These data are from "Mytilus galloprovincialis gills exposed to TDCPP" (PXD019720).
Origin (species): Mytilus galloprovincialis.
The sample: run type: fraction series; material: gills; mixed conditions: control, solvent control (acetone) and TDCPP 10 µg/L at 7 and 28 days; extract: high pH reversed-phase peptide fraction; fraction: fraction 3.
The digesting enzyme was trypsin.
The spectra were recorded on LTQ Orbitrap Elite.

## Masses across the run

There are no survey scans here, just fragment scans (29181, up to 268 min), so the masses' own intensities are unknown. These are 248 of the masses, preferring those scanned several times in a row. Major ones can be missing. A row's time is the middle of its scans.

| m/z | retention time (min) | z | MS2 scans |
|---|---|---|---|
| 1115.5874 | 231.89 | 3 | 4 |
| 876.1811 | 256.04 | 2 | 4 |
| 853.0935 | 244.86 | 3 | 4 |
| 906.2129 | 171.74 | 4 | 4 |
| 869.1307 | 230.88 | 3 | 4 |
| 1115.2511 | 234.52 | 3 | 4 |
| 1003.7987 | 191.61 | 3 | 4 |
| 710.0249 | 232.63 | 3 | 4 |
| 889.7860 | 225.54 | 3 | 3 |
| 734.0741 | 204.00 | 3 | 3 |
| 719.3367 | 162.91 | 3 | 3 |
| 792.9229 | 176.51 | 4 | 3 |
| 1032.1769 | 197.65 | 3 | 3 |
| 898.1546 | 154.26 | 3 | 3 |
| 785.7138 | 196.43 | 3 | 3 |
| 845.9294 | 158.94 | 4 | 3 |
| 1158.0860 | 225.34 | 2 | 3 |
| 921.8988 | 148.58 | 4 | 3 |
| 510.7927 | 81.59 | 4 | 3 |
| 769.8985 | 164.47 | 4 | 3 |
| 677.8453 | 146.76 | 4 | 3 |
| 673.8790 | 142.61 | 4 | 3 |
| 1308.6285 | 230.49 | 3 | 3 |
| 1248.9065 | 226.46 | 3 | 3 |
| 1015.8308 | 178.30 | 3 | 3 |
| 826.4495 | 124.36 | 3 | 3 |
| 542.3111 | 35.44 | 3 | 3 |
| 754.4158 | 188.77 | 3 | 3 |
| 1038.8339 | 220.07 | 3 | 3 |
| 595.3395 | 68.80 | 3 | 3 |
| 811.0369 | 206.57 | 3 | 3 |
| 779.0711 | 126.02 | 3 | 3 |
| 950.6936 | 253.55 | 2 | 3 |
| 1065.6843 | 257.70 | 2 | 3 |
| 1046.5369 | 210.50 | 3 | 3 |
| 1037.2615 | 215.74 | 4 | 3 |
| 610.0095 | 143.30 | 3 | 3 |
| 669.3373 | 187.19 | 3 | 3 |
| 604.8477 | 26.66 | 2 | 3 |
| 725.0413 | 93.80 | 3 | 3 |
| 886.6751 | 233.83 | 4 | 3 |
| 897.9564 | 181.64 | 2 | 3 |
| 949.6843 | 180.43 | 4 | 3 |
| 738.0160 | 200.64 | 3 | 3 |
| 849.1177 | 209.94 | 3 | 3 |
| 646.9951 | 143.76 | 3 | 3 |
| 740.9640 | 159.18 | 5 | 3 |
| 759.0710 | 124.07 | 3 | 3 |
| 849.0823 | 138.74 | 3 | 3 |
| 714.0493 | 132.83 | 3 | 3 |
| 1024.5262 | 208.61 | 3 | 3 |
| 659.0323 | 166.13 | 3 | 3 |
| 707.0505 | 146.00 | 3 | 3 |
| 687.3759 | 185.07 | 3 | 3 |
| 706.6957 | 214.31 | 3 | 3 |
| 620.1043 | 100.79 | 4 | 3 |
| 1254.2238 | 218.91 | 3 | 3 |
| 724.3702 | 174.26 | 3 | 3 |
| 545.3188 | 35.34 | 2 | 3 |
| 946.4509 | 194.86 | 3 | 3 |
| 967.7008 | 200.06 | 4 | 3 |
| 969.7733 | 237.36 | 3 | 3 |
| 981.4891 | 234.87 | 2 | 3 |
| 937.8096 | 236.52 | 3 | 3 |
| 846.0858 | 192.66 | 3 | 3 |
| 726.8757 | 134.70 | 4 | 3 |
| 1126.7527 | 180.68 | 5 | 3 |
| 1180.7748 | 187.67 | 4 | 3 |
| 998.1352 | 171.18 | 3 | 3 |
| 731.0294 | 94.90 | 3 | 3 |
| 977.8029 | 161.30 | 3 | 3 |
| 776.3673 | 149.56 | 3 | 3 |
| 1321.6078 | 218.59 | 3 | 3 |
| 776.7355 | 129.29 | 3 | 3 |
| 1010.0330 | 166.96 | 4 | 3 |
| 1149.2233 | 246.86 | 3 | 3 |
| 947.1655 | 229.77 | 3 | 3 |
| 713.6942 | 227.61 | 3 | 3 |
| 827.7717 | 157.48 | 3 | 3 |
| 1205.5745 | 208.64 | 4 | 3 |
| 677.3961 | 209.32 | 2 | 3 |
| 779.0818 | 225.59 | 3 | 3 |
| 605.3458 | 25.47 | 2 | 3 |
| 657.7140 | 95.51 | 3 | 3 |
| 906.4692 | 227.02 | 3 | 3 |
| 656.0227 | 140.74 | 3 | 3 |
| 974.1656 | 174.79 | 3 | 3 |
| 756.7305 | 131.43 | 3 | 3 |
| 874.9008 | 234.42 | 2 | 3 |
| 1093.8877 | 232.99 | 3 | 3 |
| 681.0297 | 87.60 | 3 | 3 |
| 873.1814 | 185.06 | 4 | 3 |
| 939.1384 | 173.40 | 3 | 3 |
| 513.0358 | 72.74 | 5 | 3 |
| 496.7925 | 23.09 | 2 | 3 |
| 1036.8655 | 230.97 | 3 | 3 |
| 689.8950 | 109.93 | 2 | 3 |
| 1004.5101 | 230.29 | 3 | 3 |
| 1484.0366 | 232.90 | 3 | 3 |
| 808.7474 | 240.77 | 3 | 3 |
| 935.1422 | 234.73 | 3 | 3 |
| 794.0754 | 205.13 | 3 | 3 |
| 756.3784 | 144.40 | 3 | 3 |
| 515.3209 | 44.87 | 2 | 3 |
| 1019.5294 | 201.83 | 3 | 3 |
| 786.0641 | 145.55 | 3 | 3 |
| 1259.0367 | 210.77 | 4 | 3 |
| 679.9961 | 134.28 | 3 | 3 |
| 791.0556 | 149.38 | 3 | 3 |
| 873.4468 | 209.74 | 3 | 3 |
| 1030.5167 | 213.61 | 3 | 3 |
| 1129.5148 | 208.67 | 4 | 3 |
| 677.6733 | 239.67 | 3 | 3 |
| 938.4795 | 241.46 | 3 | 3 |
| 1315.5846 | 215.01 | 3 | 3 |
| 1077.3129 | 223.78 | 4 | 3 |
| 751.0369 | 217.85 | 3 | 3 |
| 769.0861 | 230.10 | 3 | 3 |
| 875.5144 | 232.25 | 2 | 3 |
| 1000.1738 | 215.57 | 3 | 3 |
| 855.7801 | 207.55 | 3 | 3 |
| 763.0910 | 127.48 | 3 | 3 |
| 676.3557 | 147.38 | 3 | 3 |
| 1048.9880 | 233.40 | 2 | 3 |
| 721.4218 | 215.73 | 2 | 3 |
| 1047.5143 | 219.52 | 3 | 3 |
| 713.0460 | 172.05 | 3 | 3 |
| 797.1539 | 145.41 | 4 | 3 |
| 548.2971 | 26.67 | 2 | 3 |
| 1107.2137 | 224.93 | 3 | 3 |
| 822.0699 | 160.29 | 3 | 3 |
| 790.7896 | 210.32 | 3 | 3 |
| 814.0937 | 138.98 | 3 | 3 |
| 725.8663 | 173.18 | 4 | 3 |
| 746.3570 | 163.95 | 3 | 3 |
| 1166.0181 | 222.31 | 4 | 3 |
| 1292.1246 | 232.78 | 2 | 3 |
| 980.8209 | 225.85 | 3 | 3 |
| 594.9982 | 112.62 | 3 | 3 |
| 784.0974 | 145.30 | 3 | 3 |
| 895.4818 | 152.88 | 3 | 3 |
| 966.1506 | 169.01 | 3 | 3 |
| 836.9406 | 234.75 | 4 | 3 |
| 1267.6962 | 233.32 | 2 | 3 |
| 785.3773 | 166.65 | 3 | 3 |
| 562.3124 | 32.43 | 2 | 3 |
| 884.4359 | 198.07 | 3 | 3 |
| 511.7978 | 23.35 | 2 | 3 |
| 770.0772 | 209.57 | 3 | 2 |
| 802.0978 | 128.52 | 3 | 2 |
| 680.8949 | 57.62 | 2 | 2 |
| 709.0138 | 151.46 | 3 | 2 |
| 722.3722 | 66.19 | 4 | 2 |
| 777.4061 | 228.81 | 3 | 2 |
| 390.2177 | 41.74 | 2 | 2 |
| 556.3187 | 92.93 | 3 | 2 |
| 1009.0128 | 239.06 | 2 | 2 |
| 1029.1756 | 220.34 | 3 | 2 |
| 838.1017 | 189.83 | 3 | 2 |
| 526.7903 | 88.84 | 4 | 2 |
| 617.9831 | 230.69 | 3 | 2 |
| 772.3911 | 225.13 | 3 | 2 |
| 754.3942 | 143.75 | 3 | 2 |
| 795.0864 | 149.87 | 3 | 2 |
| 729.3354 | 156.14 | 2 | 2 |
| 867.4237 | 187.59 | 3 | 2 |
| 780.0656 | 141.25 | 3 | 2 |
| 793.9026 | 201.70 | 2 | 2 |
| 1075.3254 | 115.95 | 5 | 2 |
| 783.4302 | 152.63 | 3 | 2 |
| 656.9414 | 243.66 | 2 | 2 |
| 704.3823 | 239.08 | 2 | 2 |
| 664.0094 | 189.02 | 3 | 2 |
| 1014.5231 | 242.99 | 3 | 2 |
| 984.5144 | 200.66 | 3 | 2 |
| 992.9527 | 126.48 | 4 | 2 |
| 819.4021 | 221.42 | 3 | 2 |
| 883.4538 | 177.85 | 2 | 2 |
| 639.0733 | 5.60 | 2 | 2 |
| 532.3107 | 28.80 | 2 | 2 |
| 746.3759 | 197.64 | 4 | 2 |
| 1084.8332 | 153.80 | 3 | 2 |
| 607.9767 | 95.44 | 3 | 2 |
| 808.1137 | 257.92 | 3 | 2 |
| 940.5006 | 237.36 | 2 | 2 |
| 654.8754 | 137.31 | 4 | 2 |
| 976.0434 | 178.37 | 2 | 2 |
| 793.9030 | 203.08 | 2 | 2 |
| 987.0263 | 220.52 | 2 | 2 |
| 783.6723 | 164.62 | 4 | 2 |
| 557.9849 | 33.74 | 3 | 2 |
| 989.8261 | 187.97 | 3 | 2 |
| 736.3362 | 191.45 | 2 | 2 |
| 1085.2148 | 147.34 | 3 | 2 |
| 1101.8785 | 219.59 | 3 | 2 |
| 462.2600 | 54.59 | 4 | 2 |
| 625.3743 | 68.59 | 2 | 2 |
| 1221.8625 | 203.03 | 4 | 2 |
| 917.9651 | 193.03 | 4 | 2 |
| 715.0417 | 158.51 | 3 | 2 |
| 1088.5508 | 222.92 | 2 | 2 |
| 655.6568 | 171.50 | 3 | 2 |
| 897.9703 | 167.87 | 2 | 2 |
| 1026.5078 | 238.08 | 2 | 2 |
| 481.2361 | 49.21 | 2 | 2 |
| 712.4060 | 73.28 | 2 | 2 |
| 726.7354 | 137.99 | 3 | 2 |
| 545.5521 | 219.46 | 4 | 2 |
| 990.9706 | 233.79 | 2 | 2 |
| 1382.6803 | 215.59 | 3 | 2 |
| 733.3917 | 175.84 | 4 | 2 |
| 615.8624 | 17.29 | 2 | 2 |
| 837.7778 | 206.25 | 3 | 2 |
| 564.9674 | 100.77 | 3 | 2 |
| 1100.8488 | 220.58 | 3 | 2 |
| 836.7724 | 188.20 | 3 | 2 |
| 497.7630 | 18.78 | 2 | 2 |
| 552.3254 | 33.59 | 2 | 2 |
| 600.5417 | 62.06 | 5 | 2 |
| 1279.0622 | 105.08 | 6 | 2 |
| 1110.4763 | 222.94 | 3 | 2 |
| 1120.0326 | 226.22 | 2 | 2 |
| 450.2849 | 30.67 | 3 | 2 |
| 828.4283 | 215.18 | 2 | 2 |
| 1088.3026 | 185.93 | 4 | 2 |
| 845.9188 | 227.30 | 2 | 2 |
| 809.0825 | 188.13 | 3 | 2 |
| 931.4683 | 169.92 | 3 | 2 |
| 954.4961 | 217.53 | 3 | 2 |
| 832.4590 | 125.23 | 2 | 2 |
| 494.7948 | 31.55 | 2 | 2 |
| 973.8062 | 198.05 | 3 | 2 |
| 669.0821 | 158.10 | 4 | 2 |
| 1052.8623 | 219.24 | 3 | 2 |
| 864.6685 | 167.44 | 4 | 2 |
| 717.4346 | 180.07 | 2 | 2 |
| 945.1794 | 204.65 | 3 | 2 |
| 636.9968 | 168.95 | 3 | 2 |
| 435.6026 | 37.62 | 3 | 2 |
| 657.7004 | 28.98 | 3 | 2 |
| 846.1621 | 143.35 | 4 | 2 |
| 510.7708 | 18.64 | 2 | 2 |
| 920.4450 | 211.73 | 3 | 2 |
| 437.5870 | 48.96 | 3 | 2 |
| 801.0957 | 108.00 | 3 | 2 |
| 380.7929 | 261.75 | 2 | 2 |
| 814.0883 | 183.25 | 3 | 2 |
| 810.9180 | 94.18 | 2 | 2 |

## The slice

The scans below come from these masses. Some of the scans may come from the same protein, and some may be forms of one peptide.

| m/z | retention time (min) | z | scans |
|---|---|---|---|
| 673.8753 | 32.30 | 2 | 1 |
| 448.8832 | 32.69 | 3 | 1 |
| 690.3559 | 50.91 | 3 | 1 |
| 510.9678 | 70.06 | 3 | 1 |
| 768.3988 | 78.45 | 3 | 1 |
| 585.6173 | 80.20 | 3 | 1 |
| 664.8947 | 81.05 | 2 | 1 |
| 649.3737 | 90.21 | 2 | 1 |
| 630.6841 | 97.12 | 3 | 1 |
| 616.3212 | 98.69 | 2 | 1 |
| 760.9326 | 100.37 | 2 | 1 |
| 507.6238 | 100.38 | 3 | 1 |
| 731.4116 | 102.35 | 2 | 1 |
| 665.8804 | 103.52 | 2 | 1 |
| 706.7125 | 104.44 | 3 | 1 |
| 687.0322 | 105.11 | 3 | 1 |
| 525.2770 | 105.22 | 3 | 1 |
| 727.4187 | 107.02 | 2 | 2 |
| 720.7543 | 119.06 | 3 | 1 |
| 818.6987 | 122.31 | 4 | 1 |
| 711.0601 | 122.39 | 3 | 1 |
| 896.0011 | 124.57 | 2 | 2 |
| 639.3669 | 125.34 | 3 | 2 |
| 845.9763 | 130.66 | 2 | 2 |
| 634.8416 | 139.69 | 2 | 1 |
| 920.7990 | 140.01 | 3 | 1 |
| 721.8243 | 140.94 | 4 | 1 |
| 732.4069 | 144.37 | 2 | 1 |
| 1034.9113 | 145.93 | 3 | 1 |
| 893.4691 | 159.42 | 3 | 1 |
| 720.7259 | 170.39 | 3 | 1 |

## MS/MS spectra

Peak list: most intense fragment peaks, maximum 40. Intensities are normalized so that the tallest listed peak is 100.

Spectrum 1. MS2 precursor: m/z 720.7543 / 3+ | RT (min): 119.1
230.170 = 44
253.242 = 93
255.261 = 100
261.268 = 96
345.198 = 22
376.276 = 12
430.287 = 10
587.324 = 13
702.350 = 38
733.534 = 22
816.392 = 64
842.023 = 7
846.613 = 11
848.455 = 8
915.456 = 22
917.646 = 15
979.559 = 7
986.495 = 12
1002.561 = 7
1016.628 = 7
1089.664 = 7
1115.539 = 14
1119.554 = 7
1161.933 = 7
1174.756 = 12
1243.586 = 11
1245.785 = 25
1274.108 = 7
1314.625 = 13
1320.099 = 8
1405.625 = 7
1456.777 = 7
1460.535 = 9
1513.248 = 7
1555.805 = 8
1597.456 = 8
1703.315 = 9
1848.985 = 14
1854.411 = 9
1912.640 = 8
Assigned peaks:
- 376.28: y(1)+
- 733.53: y(2)+
- 846.61: y(3)+
- 917.65: y(4)+
- 1174.76: y(6)+
- 1245.79: y(7)+
- 345.20: b(1)+
- 587.32: b(3)+
- 702.35: b(4)+
- 816.39: b(5)+
- 915.46: b(6)+
- 986.50: b(7)+
- 1115.54: b(8)+
- 1243.59: b(9)+
- 1314.63: b(10)+
- 430.29: a(2)+
- 230.17: whole tag
Plausible peptides:
#1 [TMT6plex]-DLEDNVAEQAIK[TMT6plex]K[TMT6plex], 99%

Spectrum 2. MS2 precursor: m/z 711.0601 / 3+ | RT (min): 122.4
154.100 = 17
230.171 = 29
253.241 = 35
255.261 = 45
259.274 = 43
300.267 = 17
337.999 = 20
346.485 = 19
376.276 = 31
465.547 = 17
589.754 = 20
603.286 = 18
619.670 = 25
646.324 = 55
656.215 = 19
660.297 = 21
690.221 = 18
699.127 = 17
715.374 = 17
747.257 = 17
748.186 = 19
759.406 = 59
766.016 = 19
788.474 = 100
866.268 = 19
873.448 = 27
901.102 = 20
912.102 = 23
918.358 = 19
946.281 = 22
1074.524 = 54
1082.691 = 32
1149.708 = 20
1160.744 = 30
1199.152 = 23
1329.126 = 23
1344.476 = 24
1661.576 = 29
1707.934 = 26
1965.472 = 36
Assigned peaks:
- 376.28: y(1)+
- 788.47: y(5)+
- 646.32: b(4)+
- 759.41: b(5)+
- 873.45: b(6)+
- 1074.52: b(8)+
- 230.17: whole tag
Plausible peptides:
#1 [TMT6plex]-SEEAINNSIGVPESVK[TMT6plex], 90%

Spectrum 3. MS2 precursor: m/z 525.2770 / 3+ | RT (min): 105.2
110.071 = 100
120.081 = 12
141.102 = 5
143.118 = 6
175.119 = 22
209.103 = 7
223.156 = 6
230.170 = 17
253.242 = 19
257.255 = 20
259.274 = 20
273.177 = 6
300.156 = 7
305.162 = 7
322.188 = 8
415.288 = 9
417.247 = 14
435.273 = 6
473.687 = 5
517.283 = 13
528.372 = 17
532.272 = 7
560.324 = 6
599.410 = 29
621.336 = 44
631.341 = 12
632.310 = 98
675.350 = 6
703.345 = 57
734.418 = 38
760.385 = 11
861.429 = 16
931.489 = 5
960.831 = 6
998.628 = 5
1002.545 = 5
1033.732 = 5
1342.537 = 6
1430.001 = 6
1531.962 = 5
Assigned peaks:
- 175.12: y(1)+
- 322.19: y(2)+
- 435.27: y(3)+
- 621.34: y(5)+
- 734.42: y(6)+
- 517.28: b(3)+
- 632.31: b(4)+
- 703.35: b(5)+
- 305.16: y(2)-NH3+
- 675.35: a(5)+
- 209.10: AH internal
- 300.16: IGE internal
- 110.07: H immonium
- 120.08: F immonium
- 230.17: whole tag
Plausible peptides:
#1 [TMT6plex]-TADDAHIGEIFR, 99%

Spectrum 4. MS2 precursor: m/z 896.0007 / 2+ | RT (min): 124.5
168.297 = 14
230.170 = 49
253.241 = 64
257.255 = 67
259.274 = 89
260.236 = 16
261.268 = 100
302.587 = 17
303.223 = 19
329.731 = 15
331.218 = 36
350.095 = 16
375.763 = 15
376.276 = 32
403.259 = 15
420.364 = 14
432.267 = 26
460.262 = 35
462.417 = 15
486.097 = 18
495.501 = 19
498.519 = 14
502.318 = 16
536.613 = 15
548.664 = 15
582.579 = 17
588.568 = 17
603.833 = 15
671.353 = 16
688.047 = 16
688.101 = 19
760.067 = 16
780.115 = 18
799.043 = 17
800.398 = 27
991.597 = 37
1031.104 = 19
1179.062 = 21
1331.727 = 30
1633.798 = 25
Assigned peaks:
- 376.28: y(1)+
- 991.60: y(6)+
- 1331.73: y(9)+
- 331.22: b(1)+
- 460.26: b(2)+
- 671.35: b(4)+
- 800.40: b(5)+
- 303.22: a(1)+
- 432.27: a(2)+
- 230.17: whole tag
Plausible peptides:
#1 [TMT6plex]-TEPNEPEYLLK[TMT6plex], 98%

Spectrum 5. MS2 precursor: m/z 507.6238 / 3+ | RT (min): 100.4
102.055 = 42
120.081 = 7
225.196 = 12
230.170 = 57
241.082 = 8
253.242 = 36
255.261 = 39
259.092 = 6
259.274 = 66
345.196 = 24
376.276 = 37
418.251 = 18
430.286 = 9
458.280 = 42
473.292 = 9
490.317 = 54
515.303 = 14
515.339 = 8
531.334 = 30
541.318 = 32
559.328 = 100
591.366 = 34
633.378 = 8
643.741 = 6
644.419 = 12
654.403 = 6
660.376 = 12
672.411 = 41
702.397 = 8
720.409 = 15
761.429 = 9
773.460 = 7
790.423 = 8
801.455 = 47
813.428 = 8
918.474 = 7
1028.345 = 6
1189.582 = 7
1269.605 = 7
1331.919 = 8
Assigned peaks:
- 376.28: y(1)+
- 490.32: y(2)+
- 591.37: y(3)+
- 720.41: y(4)+
- 345.20: b(1)+
- 458.28: b(2)+
- 559.33: b(3)+
- 672.41: b(4)+
- 801.46: b(5)+
- 473.29: y(2)-NH3+
- 702.40: y(4)-H2O+
- 541.32: b(3)-H2O+
- 654.40: b(4)-H2O+
- 430.29: a(2)+
- 531.33: a(3)+
- 644.42: a(4)+
- 773.46: a(5)+
- 241.08: EE-H2O internal
- 259.09: EE internal
- 102.06: E immonium
- 230.17: whole tag
Plausible peptides:
#1 [TMT6plex]-DLTIEETNK[TMT6plex], 99%

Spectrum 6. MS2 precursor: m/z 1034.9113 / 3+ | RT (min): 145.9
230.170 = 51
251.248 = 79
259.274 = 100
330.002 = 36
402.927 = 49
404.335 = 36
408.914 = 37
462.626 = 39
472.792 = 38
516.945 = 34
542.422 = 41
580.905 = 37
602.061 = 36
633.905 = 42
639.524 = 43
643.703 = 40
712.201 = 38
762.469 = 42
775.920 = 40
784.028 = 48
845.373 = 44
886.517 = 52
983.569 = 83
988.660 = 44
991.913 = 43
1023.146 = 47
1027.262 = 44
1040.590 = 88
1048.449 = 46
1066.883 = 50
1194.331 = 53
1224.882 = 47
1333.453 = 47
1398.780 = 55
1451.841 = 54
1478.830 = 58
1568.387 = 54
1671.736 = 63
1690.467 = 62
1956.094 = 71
Assigned peaks:
- 886.52: y(6)+
- 983.57: y(7)+
- 1040.59: y(8)+
- 1478.83: y(12)+
- 1398.78: b(8)+
- 230.17: whole tag
Plausible peptides:
#1 [TMT6plex]-VEIK[TMT6plex]DEPEPEPEVLGPPNGLEK[TMT6plex], 60%
#2 anything else, 40%

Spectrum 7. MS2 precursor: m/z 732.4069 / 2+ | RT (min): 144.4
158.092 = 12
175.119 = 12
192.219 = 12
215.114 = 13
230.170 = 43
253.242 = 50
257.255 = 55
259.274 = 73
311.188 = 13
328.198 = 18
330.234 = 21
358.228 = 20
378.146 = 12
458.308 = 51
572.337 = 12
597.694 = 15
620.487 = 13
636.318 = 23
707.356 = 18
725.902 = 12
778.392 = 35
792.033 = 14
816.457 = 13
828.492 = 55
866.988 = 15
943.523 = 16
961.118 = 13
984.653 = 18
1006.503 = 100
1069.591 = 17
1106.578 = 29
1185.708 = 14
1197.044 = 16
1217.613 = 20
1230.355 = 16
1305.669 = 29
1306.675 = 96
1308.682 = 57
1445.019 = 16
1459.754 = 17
Assigned peaks:
- 175.12: y(1)+
- 458.31: y(4)+
- 828.49: y(8)+
- 943.52: y(9)+
- 1106.58: y(10)+
- 358.23: b(1)+
- 636.32: b(3)+
- 707.36: b(4)+
- 778.39: b(5)+
- 1006.50: b(7)+
- 158.09: y(1)-NH3+
- 215.11: y(2)-NH3+
- 328.20: y(3)-NH3+
- 330.23: a(1)+
- 230.17: whole tag
Plausible peptides:
#1 [TMT6plex]-QYDAAIDILGR, 99%

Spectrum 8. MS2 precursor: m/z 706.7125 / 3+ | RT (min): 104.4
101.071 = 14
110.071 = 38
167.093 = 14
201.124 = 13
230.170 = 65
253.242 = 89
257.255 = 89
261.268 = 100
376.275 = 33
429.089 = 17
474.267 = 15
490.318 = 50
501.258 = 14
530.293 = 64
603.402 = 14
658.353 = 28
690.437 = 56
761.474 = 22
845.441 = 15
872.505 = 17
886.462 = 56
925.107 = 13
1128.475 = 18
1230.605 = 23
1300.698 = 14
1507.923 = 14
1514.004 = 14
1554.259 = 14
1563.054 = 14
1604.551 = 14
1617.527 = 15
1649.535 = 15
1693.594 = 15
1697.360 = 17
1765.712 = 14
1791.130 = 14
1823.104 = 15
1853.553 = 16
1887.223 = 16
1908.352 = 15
Assigned peaks:
- 376.28: y(1)+
- 490.32: y(2)+
- 603.40: y(3)+
- 690.44: y(4)+
- 761.47: y(5)+
- 530.29: b(2)+
- 658.35: b(3)+
- 886.46: b(5)+
- 872.51: y(6)-NH3+
- 101.07: Q immonium
- 110.07: H immonium
- 230.17: whole tag
Plausible peptides:
#1 [TMT6plex]-YHQLDIDDQASINK[TMT6plex], 99%

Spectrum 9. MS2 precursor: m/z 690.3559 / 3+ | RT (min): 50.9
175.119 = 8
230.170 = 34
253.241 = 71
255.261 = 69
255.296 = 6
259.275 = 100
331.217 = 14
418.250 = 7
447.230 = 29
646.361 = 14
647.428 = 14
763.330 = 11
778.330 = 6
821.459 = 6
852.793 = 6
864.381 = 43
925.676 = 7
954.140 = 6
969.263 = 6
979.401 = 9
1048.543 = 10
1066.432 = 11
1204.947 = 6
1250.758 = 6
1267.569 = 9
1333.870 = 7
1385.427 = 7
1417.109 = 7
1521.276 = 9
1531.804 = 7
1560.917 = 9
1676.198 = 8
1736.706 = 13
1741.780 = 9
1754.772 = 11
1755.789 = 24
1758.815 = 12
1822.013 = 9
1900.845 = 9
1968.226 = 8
Assigned peaks:
- 175.12: y(1)+
- 447.23: y(4)+
- 763.33: y(7)+
- 864.38: y(8)+
- 979.40: y(9)+
- 1066.43: y(10)+
- 331.22: b(1)+
- 418.25: b(2)+
- 646.36: b(4)+
- 230.17: whole tag
Plausible peptides:
#1 [TMT6plex]-TSIDK[TMT6plex]SDTSNDANSR, 99%

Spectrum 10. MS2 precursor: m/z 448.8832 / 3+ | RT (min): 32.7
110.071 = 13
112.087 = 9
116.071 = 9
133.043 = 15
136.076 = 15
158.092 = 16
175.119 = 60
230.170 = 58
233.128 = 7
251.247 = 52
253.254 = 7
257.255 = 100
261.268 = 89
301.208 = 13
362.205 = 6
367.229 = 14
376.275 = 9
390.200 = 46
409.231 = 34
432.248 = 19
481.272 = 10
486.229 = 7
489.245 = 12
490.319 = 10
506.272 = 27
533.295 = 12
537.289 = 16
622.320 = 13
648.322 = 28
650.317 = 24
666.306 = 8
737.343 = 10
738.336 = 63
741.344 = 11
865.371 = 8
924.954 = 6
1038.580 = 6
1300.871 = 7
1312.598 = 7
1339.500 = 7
Assigned peaks:
- 175.12: y(1)+
- 409.23: y(3)+
- 537.29: y(5)+
- 301.21: b(1)+
- 432.25: b(2)+
- 533.30: b(3)+
- 648.32: b(4)+
- 865.37: b(6)+
- 158.09: y(1)-NH3+
- 110.07: H immonium
- 112.09: R-NH3 immonium
- 133.04: C(cam) immonium
- 230.17: whole tag
Plausible peptides:
#1 [TMT6plex]-AMTDC[Carbamidomethyl]GAPHR, 99%

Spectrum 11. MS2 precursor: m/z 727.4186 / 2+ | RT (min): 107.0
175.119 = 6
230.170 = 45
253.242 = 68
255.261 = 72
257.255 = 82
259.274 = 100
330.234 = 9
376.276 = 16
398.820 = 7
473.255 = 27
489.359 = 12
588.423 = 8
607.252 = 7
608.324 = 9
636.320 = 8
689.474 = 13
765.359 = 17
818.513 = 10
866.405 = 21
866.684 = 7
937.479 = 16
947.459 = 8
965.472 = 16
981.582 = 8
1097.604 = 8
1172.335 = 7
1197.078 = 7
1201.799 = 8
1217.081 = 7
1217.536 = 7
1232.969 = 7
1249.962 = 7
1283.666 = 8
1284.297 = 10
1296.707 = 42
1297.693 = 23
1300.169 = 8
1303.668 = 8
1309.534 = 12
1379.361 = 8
Assigned peaks:
- 376.28: y(1)+
- 489.36: y(2)+
- 588.42: y(3)+
- 689.47: y(4)+
- 818.51: y(5)+
- 981.58: y(6)+
- 473.26: b(2)+
- 636.32: b(3)+
- 765.36: b(4)+
- 866.41: b(5)+
- 965.47: b(6)+
- 947.46: b(6)-H2O+
- 330.23: a(1)+
- 608.32: a(3)+
- 937.48: a(6)+
- 230.17: whole tag
Plausible peptides:
#1 [TMT6plex]-QDYETVLK[TMT6plex], 99%

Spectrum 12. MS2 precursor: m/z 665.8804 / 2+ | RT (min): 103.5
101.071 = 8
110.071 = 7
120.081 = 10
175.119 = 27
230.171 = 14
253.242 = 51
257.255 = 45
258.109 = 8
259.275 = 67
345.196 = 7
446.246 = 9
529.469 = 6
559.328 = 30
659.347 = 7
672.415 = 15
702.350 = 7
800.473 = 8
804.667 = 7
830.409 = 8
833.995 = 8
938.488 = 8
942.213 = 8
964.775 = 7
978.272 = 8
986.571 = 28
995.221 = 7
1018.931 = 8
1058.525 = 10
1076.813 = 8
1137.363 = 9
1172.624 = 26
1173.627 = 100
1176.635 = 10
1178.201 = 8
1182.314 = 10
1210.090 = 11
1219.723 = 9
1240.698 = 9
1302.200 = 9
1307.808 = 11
Assigned peaks:
- 175.12: y(1)+
- 659.35: y(5)+
- 986.57: y(8)+
- 345.20: b(1)+
- 446.25: b(2)+
- 559.33: b(3)+
- 672.42: b(4)+
- 800.47: b(5)+
- 101.07: Q immonium
- 230.17: whole tag
Plausible peptides:
#1 [TMT6plex]-DTILQENLR, 99%

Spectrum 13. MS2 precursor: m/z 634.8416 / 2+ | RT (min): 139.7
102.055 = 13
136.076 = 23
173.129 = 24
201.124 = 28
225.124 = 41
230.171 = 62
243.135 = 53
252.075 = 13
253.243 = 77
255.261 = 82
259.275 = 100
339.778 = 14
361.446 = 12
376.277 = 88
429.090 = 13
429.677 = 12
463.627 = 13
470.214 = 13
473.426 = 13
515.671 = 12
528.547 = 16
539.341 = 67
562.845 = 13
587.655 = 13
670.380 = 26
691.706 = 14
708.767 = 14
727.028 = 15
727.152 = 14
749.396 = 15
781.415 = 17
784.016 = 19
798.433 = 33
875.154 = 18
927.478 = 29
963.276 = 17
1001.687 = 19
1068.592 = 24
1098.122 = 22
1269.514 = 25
Assigned peaks:
- 376.28: y(1)+
- 539.34: y(2)+
- 670.38: y(3)+
- 798.43: y(4)+
- 927.48: y(5)+
- 243.14: b(2)+
- 781.42: y(4)-NH3+
- 225.12: b(2)-H2O+
- 102.06: E immonium
- 136.08: Y immonium
- 230.17: whole tag
Plausible peptides:
#1 [Acetyl]-VTVEQMYK[TMT6plex], 98%

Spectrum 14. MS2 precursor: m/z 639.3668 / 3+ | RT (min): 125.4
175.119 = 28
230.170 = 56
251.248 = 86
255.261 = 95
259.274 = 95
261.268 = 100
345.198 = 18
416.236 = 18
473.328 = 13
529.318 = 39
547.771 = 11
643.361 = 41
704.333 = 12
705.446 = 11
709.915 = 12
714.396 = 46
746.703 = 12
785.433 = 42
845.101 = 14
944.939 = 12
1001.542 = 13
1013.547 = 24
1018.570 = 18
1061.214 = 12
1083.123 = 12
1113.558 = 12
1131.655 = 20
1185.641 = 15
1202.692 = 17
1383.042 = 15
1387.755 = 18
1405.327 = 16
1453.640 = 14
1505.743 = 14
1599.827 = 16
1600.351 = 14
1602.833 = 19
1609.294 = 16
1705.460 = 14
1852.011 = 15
Assigned peaks:
- 175.12: y(1)+
- 1018.57: y(6)+
- 1131.66: y(7)+
- 1202.69: y(8)+
- 345.20: b(1)+
- 416.24: b(2)+
- 529.32: b(3)+
- 643.36: b(4)+
- 714.40: b(5)+
- 785.43: b(6)+
- 1013.55: b(8)+
- 1001.54: y(6)-NH3+
- 230.17: whole tag
Plausible peptides:
#1 [TMT6plex]-DALNAAIDEEIK[TMT6plex]R, 99%

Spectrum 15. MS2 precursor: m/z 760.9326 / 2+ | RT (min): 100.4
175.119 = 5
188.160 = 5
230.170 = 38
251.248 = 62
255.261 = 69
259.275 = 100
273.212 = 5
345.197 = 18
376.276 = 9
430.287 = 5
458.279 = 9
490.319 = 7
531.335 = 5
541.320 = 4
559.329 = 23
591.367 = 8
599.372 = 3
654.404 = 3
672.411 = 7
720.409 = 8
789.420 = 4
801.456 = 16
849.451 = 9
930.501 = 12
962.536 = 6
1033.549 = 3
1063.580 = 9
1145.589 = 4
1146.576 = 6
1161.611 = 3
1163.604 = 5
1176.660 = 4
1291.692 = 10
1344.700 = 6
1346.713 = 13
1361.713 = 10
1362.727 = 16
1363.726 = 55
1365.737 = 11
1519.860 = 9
The same neutral mass as scan 5, at another charge and at about the same time. The peaks in common include scan 5's b(2)+, b(3)+, b(4)+, b(5)+, y(1)+, y(2)+, y(3)+ and y(4)+.
Assigned peaks:
- 376.28: y(1)+
- 490.32: y(2)+
- 591.37: y(3)+
- 720.41: y(4)+
- 849.45: y(5)+
- 962.54: y(6)+
- 1063.58: y(7)+
- 1176.66: y(8)+
- 345.20: b(1)+
- 458.28: b(2)+
- 559.33: b(3)+
- 672.41: b(4)+
- 801.46: b(5)+
- 930.50: b(6)+
- 1145.59: b(8)+
- 541.32: b(3)-H2O+
- 654.40: b(4)-H2O+
- 430.29: a(2)+
- 531.34: a(3)+
- 230.17: whole tag
Plausible peptides:
#1 [TMT6plex]-DLTIEETNK[TMT6plex], 99%

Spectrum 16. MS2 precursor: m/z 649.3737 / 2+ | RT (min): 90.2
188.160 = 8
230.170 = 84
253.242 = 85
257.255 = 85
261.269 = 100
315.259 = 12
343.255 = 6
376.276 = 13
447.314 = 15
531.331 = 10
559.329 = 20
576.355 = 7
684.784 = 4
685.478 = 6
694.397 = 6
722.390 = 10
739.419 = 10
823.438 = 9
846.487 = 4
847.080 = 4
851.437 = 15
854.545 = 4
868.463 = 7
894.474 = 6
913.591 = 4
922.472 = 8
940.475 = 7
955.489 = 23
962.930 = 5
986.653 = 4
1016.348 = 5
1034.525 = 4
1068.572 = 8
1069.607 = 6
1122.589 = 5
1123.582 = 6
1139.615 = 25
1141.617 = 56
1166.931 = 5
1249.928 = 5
Assigned peaks:
- 376.28: y(1)+
- 447.31: y(2)+
- 576.36: y(3)+
- 739.42: y(4)+
- 868.46: y(5)+
- 955.49: y(6)+
- 343.26: b(1)+
- 559.33: b(3)+
- 722.39: b(4)+
- 851.44: b(5)+
- 922.47: b(6)+
- 315.26: a(1)+
- 531.33: a(3)+
- 694.40: a(4)+
- 823.44: a(5)+
- 894.47: a(6)+
- 230.17: whole tag
Plausible peptides:
#1 [TMT6plex]-LSEYEAK[TMT6plex], 99%

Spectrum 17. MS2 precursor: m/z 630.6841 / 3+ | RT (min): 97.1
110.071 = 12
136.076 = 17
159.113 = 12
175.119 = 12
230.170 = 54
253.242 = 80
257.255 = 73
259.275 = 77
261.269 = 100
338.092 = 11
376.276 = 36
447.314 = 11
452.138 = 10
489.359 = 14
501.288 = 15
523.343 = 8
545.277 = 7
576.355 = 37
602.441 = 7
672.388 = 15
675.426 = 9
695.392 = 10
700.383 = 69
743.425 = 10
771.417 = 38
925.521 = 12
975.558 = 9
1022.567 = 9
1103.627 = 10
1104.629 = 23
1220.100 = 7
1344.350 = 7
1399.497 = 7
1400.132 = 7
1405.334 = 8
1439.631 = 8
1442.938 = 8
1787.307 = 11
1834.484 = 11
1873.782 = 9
Assigned peaks:
- 376.28: y(1)+
- 447.31: y(2)+
- 576.36: y(3)+
- 675.43: y(4)+
- 925.52: y(6)+
- 1022.57: y(7)+
- 501.29: b(3)+
- 700.38: b(6)+
- 771.42: b(7)+
- 672.39: a(6)+
- 743.43: a(7)+
- 136.08: Y immonium
- 230.17: whole tag
Plausible peptides:
#1 [TMT6plex]-AAEAGAAPPSYVEAK[TMT6plex], 99%

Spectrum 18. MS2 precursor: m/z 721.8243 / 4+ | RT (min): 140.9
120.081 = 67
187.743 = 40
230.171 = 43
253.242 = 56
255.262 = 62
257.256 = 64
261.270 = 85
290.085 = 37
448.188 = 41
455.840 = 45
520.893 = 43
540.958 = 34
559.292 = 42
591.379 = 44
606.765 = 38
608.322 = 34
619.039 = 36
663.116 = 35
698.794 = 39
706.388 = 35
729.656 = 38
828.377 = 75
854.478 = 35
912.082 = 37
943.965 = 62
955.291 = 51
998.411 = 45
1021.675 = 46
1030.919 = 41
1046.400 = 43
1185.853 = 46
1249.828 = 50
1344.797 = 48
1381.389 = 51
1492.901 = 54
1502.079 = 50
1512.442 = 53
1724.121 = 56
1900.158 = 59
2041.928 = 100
Assigned peaks: no assignments
Plausible peptides: unassigned

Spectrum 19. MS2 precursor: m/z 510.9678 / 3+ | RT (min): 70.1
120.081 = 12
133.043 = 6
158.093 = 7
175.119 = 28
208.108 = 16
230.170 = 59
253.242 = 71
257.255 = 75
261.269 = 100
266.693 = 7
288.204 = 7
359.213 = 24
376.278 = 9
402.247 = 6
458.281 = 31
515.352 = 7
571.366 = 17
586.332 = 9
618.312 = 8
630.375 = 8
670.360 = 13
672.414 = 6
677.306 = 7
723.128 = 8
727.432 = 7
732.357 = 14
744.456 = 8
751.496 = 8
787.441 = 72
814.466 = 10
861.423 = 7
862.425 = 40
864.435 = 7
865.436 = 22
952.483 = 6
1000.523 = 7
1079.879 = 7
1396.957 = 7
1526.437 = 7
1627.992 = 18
Assigned peaks:
- 175.12: y(1)+
- 266.69: y(2)++
- 744.46: y(4)+
- 359.21: b(1)+
- 458.28: b(2)+
- 571.37: b(3)+
- 672.41: b(4)+
- 787.44: b(5)+
- 158.09: y(1)-NH3+
- 515.35: y(2)-NH3+
- 630.38: y(3)-NH3+
- 727.43: y(4)-NH3+
- 230.17: whole tag
Plausible peptides:
#1 [TMT6plex]-EVLTDPDK[TMT6plex]R, 99%

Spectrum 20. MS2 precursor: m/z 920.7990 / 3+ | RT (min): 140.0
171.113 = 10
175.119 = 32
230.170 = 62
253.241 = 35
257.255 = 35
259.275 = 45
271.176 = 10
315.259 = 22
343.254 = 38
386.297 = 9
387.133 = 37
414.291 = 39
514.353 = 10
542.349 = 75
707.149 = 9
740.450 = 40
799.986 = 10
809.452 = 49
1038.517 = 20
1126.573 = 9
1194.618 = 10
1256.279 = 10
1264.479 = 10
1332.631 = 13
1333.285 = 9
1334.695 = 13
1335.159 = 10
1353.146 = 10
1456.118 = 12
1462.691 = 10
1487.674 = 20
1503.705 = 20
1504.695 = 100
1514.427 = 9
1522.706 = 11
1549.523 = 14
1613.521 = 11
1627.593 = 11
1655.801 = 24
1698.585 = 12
Assigned peaks:
- 175.12: y(1)+
- 809.45: y(7)+
- 1038.52: y(9)+
- 1194.62: y(10)+
- 343.25: b(1)+
- 414.29: b(2)+
- 542.35: b(3)+
- 740.45: b(5)+
- 1126.57: b(8)+
- 271.18: y(2)-NH3+
- 1503.71: y(13)-H2O+
- 1504.70: y(13)-NH3+
- 315.26: a(1)+
- 386.30: a(2)+
- 514.35: a(3)+
- 387.13: PC[Carbamidomethyl]E internal
- 230.17: whole tag
Plausible peptides:
#1 [TMT6plex]-IAQPTPC[Carbamidomethyl]EIPDDRNDSYLSALR, 90%

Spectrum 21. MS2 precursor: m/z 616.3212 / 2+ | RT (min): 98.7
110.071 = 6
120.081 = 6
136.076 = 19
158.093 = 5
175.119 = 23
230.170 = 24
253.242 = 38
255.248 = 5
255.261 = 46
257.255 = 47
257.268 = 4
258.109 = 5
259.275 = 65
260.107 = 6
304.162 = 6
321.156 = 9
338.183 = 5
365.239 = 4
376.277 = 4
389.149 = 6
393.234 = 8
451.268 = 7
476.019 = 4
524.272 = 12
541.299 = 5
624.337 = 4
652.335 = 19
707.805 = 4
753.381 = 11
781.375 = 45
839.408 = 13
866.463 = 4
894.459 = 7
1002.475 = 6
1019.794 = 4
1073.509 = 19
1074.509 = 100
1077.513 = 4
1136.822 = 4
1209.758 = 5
Assigned peaks:
- 175.12: y(1)+
- 338.18: y(2)+
- 451.27: y(3)+
- 839.41: y(6)+
- 393.23: b(1)+
- 524.27: b(2)+
- 652.34: b(3)+
- 781.38: b(4)+
- 894.46: b(5)+
- 158.09: y(1)-NH3+
- 321.16: y(2)-NH3+
- 365.24: a(1)+
- 624.34: a(3)+
- 753.38: a(4)+
- 866.46: a(5)+
- 389.15: MQE internal
- 136.08: Y immonium
- 230.17: whole tag
Plausible peptides:
#1 [TMT6plex]-YMQEIYR, 99%

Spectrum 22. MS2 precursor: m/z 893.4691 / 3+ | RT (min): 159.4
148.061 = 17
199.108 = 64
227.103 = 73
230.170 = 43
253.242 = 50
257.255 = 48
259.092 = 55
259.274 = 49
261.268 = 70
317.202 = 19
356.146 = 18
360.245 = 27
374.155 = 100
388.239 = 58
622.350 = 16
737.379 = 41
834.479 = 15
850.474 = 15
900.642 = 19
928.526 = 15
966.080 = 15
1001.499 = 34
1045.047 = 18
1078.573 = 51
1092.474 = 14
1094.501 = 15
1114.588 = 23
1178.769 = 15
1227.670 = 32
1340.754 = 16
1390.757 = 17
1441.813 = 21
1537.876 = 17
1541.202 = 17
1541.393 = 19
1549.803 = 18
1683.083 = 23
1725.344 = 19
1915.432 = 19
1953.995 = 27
Assigned peaks:
- 148.06: y(1)+
- 374.16: y(3)+
- 317.20: b(1)+
- 388.24: b(2)+
- 622.35: b(4)+
- 737.38: b(5)+
- 1078.57: b(8)+
- 259.09: y(2)-H2O+
- 356.15: y(3)-H2O+
- 360.25: a(2)+
- 230.17: whole tag
Plausible peptides:
#1 [TMT6plex]-SAPHDLIDK[TMT6plex]INDGELEVPEE, 90%

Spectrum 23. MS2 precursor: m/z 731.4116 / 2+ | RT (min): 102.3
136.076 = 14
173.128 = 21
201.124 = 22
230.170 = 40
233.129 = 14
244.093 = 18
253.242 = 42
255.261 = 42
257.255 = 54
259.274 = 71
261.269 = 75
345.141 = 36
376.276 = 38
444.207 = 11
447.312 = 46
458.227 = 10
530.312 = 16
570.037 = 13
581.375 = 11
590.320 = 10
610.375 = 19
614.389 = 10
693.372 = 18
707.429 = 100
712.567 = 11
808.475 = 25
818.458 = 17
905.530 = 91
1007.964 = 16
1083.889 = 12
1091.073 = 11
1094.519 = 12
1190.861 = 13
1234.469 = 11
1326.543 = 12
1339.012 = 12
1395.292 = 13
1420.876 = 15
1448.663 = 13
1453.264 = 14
Assigned peaks:
- 376.28: y(1)+
- 447.31: y(2)+
- 610.38: y(3)+
- 707.43: y(4)+
- 808.48: y(5)+
- 905.53: y(6)+
- 201.12: b(2)+
- 444.21: b(5)+
- 173.13: a(2)+
- 244.09: GAD internal
- 345.14: TGAD internal
- 136.08: Y immonium
- 230.17: whole tag
Plausible peptides:
#1 VTGADLPTPYAK[TMT6plex], 99%

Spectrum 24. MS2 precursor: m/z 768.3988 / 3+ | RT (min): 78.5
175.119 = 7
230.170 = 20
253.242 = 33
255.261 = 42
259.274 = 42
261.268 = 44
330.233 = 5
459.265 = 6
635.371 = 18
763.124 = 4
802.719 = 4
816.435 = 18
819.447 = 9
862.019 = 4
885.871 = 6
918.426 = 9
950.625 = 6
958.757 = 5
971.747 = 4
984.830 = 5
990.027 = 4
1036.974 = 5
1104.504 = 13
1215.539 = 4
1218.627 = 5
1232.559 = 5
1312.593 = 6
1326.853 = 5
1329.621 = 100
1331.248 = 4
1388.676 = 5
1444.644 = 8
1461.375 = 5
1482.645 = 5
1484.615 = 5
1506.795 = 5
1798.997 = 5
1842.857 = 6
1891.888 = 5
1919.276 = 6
Assigned peaks:
- 175.12: y(1)+
- 459.27: y(4)+
- 918.43: y(8)+
- 1104.50: y(9)+
- 1232.56: y(10)+
- 1329.62: y(11)+
- 1444.64: y(12)+
- 1215.54: y(10)-NH3+
- 1312.59: y(11)-NH3+
- 330.23: a(1)+
- 230.17: whole tag
Plausible peptides:
#1 [TMT6plex]-QGSK[TMT6plex]DPQWNSEEGNLR, 90%

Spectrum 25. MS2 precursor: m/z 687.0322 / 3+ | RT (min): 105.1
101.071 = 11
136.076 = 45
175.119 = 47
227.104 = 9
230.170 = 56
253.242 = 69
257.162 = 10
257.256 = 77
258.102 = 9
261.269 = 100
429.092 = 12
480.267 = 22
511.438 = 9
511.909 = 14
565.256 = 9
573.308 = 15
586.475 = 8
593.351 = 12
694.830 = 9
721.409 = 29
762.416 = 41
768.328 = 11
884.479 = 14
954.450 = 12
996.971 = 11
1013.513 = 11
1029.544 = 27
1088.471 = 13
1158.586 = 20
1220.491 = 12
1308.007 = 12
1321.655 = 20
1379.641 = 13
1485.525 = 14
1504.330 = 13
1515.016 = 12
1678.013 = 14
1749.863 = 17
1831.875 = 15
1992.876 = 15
Assigned peaks:
- 175.12: y(1)+
- 762.42: y(6)+
- 480.27: b(2)+
- 593.35: b(3)+
- 721.41: b(4)+
- 884.48: b(5)+
- 1013.51: b(6)+
- 257.16: y(2)-NH3+
- 1029.54: y(9)-NH3+
- 1158.59: y(10)-NH3+
- 1321.66: y(11)-NH3+
- 101.07: Q immonium
- 136.08: Y immonium
- 230.17: whole tag
Plausible peptides:
#1 [TMT6plex]-SYIQYEGARPEYVVR, 99%

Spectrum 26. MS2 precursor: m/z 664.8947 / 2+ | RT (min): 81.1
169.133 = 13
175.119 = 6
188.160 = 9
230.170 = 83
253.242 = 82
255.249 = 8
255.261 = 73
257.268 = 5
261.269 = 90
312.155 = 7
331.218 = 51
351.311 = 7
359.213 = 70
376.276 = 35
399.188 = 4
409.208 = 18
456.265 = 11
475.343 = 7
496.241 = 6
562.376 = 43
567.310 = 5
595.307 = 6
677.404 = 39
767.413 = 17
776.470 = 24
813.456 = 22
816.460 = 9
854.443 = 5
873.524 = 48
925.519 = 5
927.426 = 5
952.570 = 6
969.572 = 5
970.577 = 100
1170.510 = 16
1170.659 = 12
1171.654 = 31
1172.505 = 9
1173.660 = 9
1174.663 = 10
Assigned peaks:
- 376.28: y(1)+
- 475.34: y(2)+
- 562.38: y(3)+
- 677.40: y(4)+
- 776.47: y(5)+
- 873.52: y(6)+
- 970.58: y(7)+
- 359.21: b(1)+
- 456.27: b(2)+
- 767.41: b(5)+
- 854.44: b(6)+
- 952.57: y(7)-H2O+
- 331.22: a(1)+
- 312.16: PVD internal
- 399.19: PVDS internal
- 409.21: PPVD internal
- 496.24: PPVDS internal
- 595.31: PPVDSV internal
- 230.17: whole tag
Plausible peptides:
#1 [TMT6plex]-EPPVDSVK[TMT6plex], 99%

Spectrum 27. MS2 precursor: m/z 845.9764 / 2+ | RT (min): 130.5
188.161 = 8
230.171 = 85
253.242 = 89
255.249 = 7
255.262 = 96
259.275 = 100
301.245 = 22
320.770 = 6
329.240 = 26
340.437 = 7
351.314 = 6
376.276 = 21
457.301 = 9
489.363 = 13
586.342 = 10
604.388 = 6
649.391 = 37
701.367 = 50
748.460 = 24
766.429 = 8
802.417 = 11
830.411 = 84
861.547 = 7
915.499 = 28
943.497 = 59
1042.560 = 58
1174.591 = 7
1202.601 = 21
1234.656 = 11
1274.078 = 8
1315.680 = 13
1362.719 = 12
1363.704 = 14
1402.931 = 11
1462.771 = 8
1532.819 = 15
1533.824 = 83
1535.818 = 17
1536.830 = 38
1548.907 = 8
Assigned peaks:
- 376.28: y(1)+
- 489.36: y(2)+
- 649.39: y(3)+
- 748.46: y(4)+
- 861.55: y(5)+
- 1234.66: y(8)+
- 1362.72: y(9)+
- 329.24: b(1)+
- 457.30: b(2)+
- 586.34: b(3)+
- 701.37: b(4)+
- 830.41: b(5)+
- 943.50: b(6)+
- 1042.56: b(7)+
- 1202.60: b(8)+
- 1315.68: b(9)+
- 301.25: a(1)+
- 802.42: a(5)+
- 915.50: a(6)+
- 230.17: whole tag
Plausible peptides:
#1 [TMT6plex]-VQEDEIVC[Carbamidomethyl]LK[TMT6plex], 99%

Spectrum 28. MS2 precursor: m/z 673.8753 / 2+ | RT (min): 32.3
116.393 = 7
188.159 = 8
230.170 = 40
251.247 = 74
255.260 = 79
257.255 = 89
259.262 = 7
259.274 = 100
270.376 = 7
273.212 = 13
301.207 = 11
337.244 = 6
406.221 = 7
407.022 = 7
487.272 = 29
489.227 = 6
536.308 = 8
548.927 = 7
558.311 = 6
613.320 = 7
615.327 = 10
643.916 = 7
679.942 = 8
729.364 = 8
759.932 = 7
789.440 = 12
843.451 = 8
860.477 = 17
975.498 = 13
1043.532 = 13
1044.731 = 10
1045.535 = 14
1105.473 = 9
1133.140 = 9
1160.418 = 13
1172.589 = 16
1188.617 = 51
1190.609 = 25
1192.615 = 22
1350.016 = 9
Assigned peaks:
- 789.44: y(5)+
- 860.48: y(6)+
- 975.50: y(7)+
- 301.21: b(1)+
- 487.27: b(3)+
- 558.31: b(4)+
- 615.33: b(5)+
- 729.36: b(6)+
- 843.45: y(6)-NH3+
- 273.21: a(1)+
- 230.17: whole tag
Plausible peptides:
#1 [TMT6plex]-AADAGNK[TMT6plex]NQ, 99%

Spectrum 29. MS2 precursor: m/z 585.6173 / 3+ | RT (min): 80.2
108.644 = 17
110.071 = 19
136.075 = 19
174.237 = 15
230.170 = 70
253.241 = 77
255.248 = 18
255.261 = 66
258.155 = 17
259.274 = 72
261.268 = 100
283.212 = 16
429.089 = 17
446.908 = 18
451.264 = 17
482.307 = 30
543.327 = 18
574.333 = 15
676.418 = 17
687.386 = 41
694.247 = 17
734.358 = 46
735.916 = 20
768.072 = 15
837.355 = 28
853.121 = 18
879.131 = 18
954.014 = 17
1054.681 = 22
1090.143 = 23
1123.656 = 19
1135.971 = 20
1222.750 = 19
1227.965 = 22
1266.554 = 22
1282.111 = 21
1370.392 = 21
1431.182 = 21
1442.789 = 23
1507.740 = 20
Assigned peaks:
- 574.33: y(5)+
- 734.36: y(6)+
- 837.36: b(6)+
- 258.16: y(2)-H2O+
- 230.17: whole tag
Plausible peptides:
#1 [TMT6plex]-SC[Carbamidomethyl]DTGSAIC[Carbamidomethyl]GIQTR, 60%
#2 anything else, 40%

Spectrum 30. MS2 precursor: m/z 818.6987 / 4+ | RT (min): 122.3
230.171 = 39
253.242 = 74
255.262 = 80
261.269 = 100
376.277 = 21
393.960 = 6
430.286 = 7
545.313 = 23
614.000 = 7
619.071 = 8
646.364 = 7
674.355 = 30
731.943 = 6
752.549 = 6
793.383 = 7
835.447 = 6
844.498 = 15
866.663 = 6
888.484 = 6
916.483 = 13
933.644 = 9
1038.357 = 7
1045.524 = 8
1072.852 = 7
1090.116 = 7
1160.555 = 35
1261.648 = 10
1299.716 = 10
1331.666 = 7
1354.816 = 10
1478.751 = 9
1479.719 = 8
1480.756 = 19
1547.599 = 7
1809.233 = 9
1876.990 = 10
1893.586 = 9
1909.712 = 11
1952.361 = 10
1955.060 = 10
Assigned peaks:
- 376.28: y(1)+
- 933.64: y(4)+
- 1299.72: y(16)++
- 430.29: b(2)+
- 545.31: b(3)+
- 674.36: b(4)+
- 916.48: b(6)+
- 1045.52: b(7)+
- 1160.56: b(8)+
- 646.36: a(4)+
- 888.48: a(6)+
- 230.17: whole tag
Plausible peptides:
#1 [TMT6plex]-SLDEIEEDQSEGK[TMT6plex]YEQSLK[TMT6plex]K[TMT6plex], 90%

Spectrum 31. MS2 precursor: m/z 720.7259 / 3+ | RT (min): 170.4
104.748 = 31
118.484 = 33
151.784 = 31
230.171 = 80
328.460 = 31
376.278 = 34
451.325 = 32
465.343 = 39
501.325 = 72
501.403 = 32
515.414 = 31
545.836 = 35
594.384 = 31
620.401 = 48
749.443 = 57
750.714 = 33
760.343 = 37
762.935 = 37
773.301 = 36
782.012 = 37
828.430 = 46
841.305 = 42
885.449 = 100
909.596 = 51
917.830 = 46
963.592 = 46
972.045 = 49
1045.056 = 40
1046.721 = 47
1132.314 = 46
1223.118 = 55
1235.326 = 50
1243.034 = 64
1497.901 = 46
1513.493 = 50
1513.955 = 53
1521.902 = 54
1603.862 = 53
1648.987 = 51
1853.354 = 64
Assigned peaks:
- 376.28: y(1)+
- 620.40: y(3)+
- 749.44: y(4)+
- 501.33: b(3)+
- 828.43: b(6)+
- 885.45: b(7)+
- 230.17: whole tag
Plausible peptides:
#1 [TMT6plex]-LASPDDGVDAQLEMLK[TMT6plex], 90%

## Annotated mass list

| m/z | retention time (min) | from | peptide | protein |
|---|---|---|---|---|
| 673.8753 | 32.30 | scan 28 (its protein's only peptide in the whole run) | [TMT6plex]-AADAGNK[TMT6plex]NQ | CDP-diacylglycerol--inositol 3-phosphatidyltransferase (A0A8B6DHL3) (rests on one peptide) |
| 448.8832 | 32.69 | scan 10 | [TMT6plex]-AMTDC[Carbamidomethyl]GAPHR | Dynein heavy chain, axonemal (A0A8B6FN07) |
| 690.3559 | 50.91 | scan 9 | [TMT6plex]-TSIDK[TMT6plex]SDTSNDANSR | Dynein intermediate chain 1, axonemal (A0A8B6GJK9) |
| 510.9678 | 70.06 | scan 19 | [TMT6plex]-EVLTDPDK[TMT6plex]R | DnaJ homolog subfamily C member 3 (A0A8B6BPW4) |
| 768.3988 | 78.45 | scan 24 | [TMT6plex]-QGSK[TMT6plex]DPQWNSEEGNLR | Echinoderm microtubule-associated protein-like 1/2 (A0A8B6GYV7) |
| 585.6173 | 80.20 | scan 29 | [TMT6plex]-SC[Carbamidomethyl]DTGSAIC[Carbamidomethyl]GIQTR (uncertain) | Vitelline membrane outer layer 1-like protein (A0A8B6E1P9), if the peptide is right |
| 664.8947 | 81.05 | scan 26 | [TMT6plex]-EPPVDSVK[TMT6plex] | Dynein intermediate chain 1, axonemal (A0A8B6GJK9) |
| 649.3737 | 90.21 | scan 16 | [TMT6plex]-LSEYEAK[TMT6plex] | Dynein heavy chain, axonemal (A0A8B6FN07) |
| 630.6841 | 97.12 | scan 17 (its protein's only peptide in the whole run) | [TMT6plex]-AAEAGAAPPSYVEAK[TMT6plex] | Transmembrane protein 272-like (A0A8B6G0V4) (rests on one peptide) |
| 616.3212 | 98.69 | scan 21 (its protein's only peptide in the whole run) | [TMT6plex]-YMQEIYR | Ribosomal protein L15 (A0A8B6GIJ9) (rests on one peptide) |
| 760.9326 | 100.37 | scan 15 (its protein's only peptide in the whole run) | [TMT6plex]-DLTIEETNK[TMT6plex] | Tryptophan--tRNA ligase, cytoplasmic (A0A8B6CDT5) (rests on one peptide) |
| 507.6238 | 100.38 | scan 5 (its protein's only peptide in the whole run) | [TMT6plex]-DLTIEETNK[TMT6plex] | Tryptophan--tRNA ligase, cytoplasmic (A0A8B6CDT5) (rests on one peptide) |
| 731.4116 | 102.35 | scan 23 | VTGADLPTPYAK[TMT6plex] | Pyruvate dehydrogenase E1 component subunit beta (A0A8B6FHZ6) |
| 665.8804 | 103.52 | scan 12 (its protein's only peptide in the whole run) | [TMT6plex]-DTILQENLR | Guanine nucleotide-binding protein subunit alpha-12 (A0A8B6F720) (rests on one peptide) |
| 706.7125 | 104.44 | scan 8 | [TMT6plex]-YHQLDIDDQASINK[TMT6plex] | a variant or close relative of carbonyl reductase (NADPH) (A0A8B6FN73) |
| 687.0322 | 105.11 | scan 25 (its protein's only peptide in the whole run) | [TMT6plex]-SYIQYEGARPEYVVR | Uncharacterized protein (A0A8B6CSX2) (rests on one peptide) |
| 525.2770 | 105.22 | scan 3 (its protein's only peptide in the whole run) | [TMT6plex]-TADDAHIGEIFR | Uncharacterized protein (A0A8B6F9Q6) (rests on one peptide) |
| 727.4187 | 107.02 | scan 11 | [TMT6plex]-QDYETVLK[TMT6plex] | DnaJ homolog subfamily C member 3 (A0A8B6BPW4) |
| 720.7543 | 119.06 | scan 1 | [TMT6plex]-DLEDNVAEQAIK[TMT6plex]K[TMT6plex] | Outer dynein arm-docking complex subunit 4 (A0A8B6DRX3) |
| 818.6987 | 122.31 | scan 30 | [TMT6plex]-SLDEIEEDQSEGK[TMT6plex]YEQSLK[TMT6plex]K[TMT6plex] | Outer dynein arm-docking complex subunit 4 (A0A8B6DRX3) |
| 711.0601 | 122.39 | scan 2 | [TMT6plex]-SEEAINNSIGVPESVK[TMT6plex] | Outer dynein arm-docking complex subunit 4 (A0A8B6DRX3) |
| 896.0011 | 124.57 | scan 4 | [TMT6plex]-TEPNEPEYLLK[TMT6plex] | DnaJ homolog subfamily C member 3 (A0A8B6BPW4) |
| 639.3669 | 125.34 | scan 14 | [TMT6plex]-DALNAAIDEEIK[TMT6plex]R | Pyruvate dehydrogenase E1 component subunit beta (A0A8B6FHZ6) |
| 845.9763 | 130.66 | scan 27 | [TMT6plex]-VQEDEIVC[Carbamidomethyl]LK[TMT6plex] | Echinoderm microtubule-associated protein-like 1/2 (A0A8B6GYV7) |
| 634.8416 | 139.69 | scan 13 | [Acetyl]-VTVEQMYK[TMT6plex] | Apoptosis inhibitor 5 (A0A8B6BZA9) |
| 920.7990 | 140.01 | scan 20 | [TMT6plex]-IAQPTPC[Carbamidomethyl]EIPDDRNDSYLSALR | Aubergine (A0A8B6G8F3) |
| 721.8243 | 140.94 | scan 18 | unknown | - |
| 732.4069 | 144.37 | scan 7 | [TMT6plex]-QYDAAIDILGR | DnaJ homolog subfamily C member 3 (A0A8B6BPW4) |
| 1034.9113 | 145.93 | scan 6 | [TMT6plex]-VEIK[TMT6plex]DEPEPEPEVLGPPNGLEK[TMT6plex] (uncertain) | Lupus La protein (A0A8B6G660), if the peptide is right |
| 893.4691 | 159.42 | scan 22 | [TMT6plex]-SAPHDLIDK[TMT6plex]INDGELEVPEE | Large ribosomal subunit protein uL11 (A0A8B6CEW5) |
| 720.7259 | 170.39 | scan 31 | [TMT6plex]-LASPDDGVDAQLEMLK[TMT6plex] | Apoptosis inhibitor 5 (A0A8B6BZA9) |

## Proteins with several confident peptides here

- Scans 1, 2 and 30: 3 peptides of Outer dynein arm-docking complex subunit 4 (MGAL_10B020476, A0A8B6DRX3). These scans cover residues 130-145, 300-319 and 492-504 of its 674 residues.
- Scans 4, 7, 11 and 19: 4 peptides of DnaJ homolog subfamily C member 3 (MGAL_10B059876, A0A8B6BPW4). These scans cover residues 127-134, 167-177, 295-305 and 444-452 of its 498 residues.
- Scans 9 and 26: 2 peptides of Dynein intermediate chain 1, axonemal (MGAL_10B006669, A0A8B6GJK9). These scans cover residues 568-582 and 707-714 of its 715 residues.
- Scans 10 and 16: 2 peptides of Dynein heavy chain, axonemal (MGAL_10B002493, A0A8B6FN07). These scans cover residues 526-532 and 1616-1625 of its 3966 residues.
- Scans 13 and 31: 2 peptides of Apoptosis inhibitor 5 (MGAL_10B004225, A0A8B6BZA9). These scans cover residues 2-9 and 278-293 of its 468 residues.
- Scans 14 and 23: 2 peptides of Pyruvate dehydrogenase E1 component subunit beta (MGAL_10B004524, A0A8B6FHZ6). These scans cover residues 39-51 and 327-338 of its 362 residues.
- Scans 24 and 27: 2 peptides of Echinoderm microtubule-associated protein-like 1/2 (MGAL_10B062815, A0A8B6GYV7). These scans cover residues 33-42 and 148-163 of its 535 residues.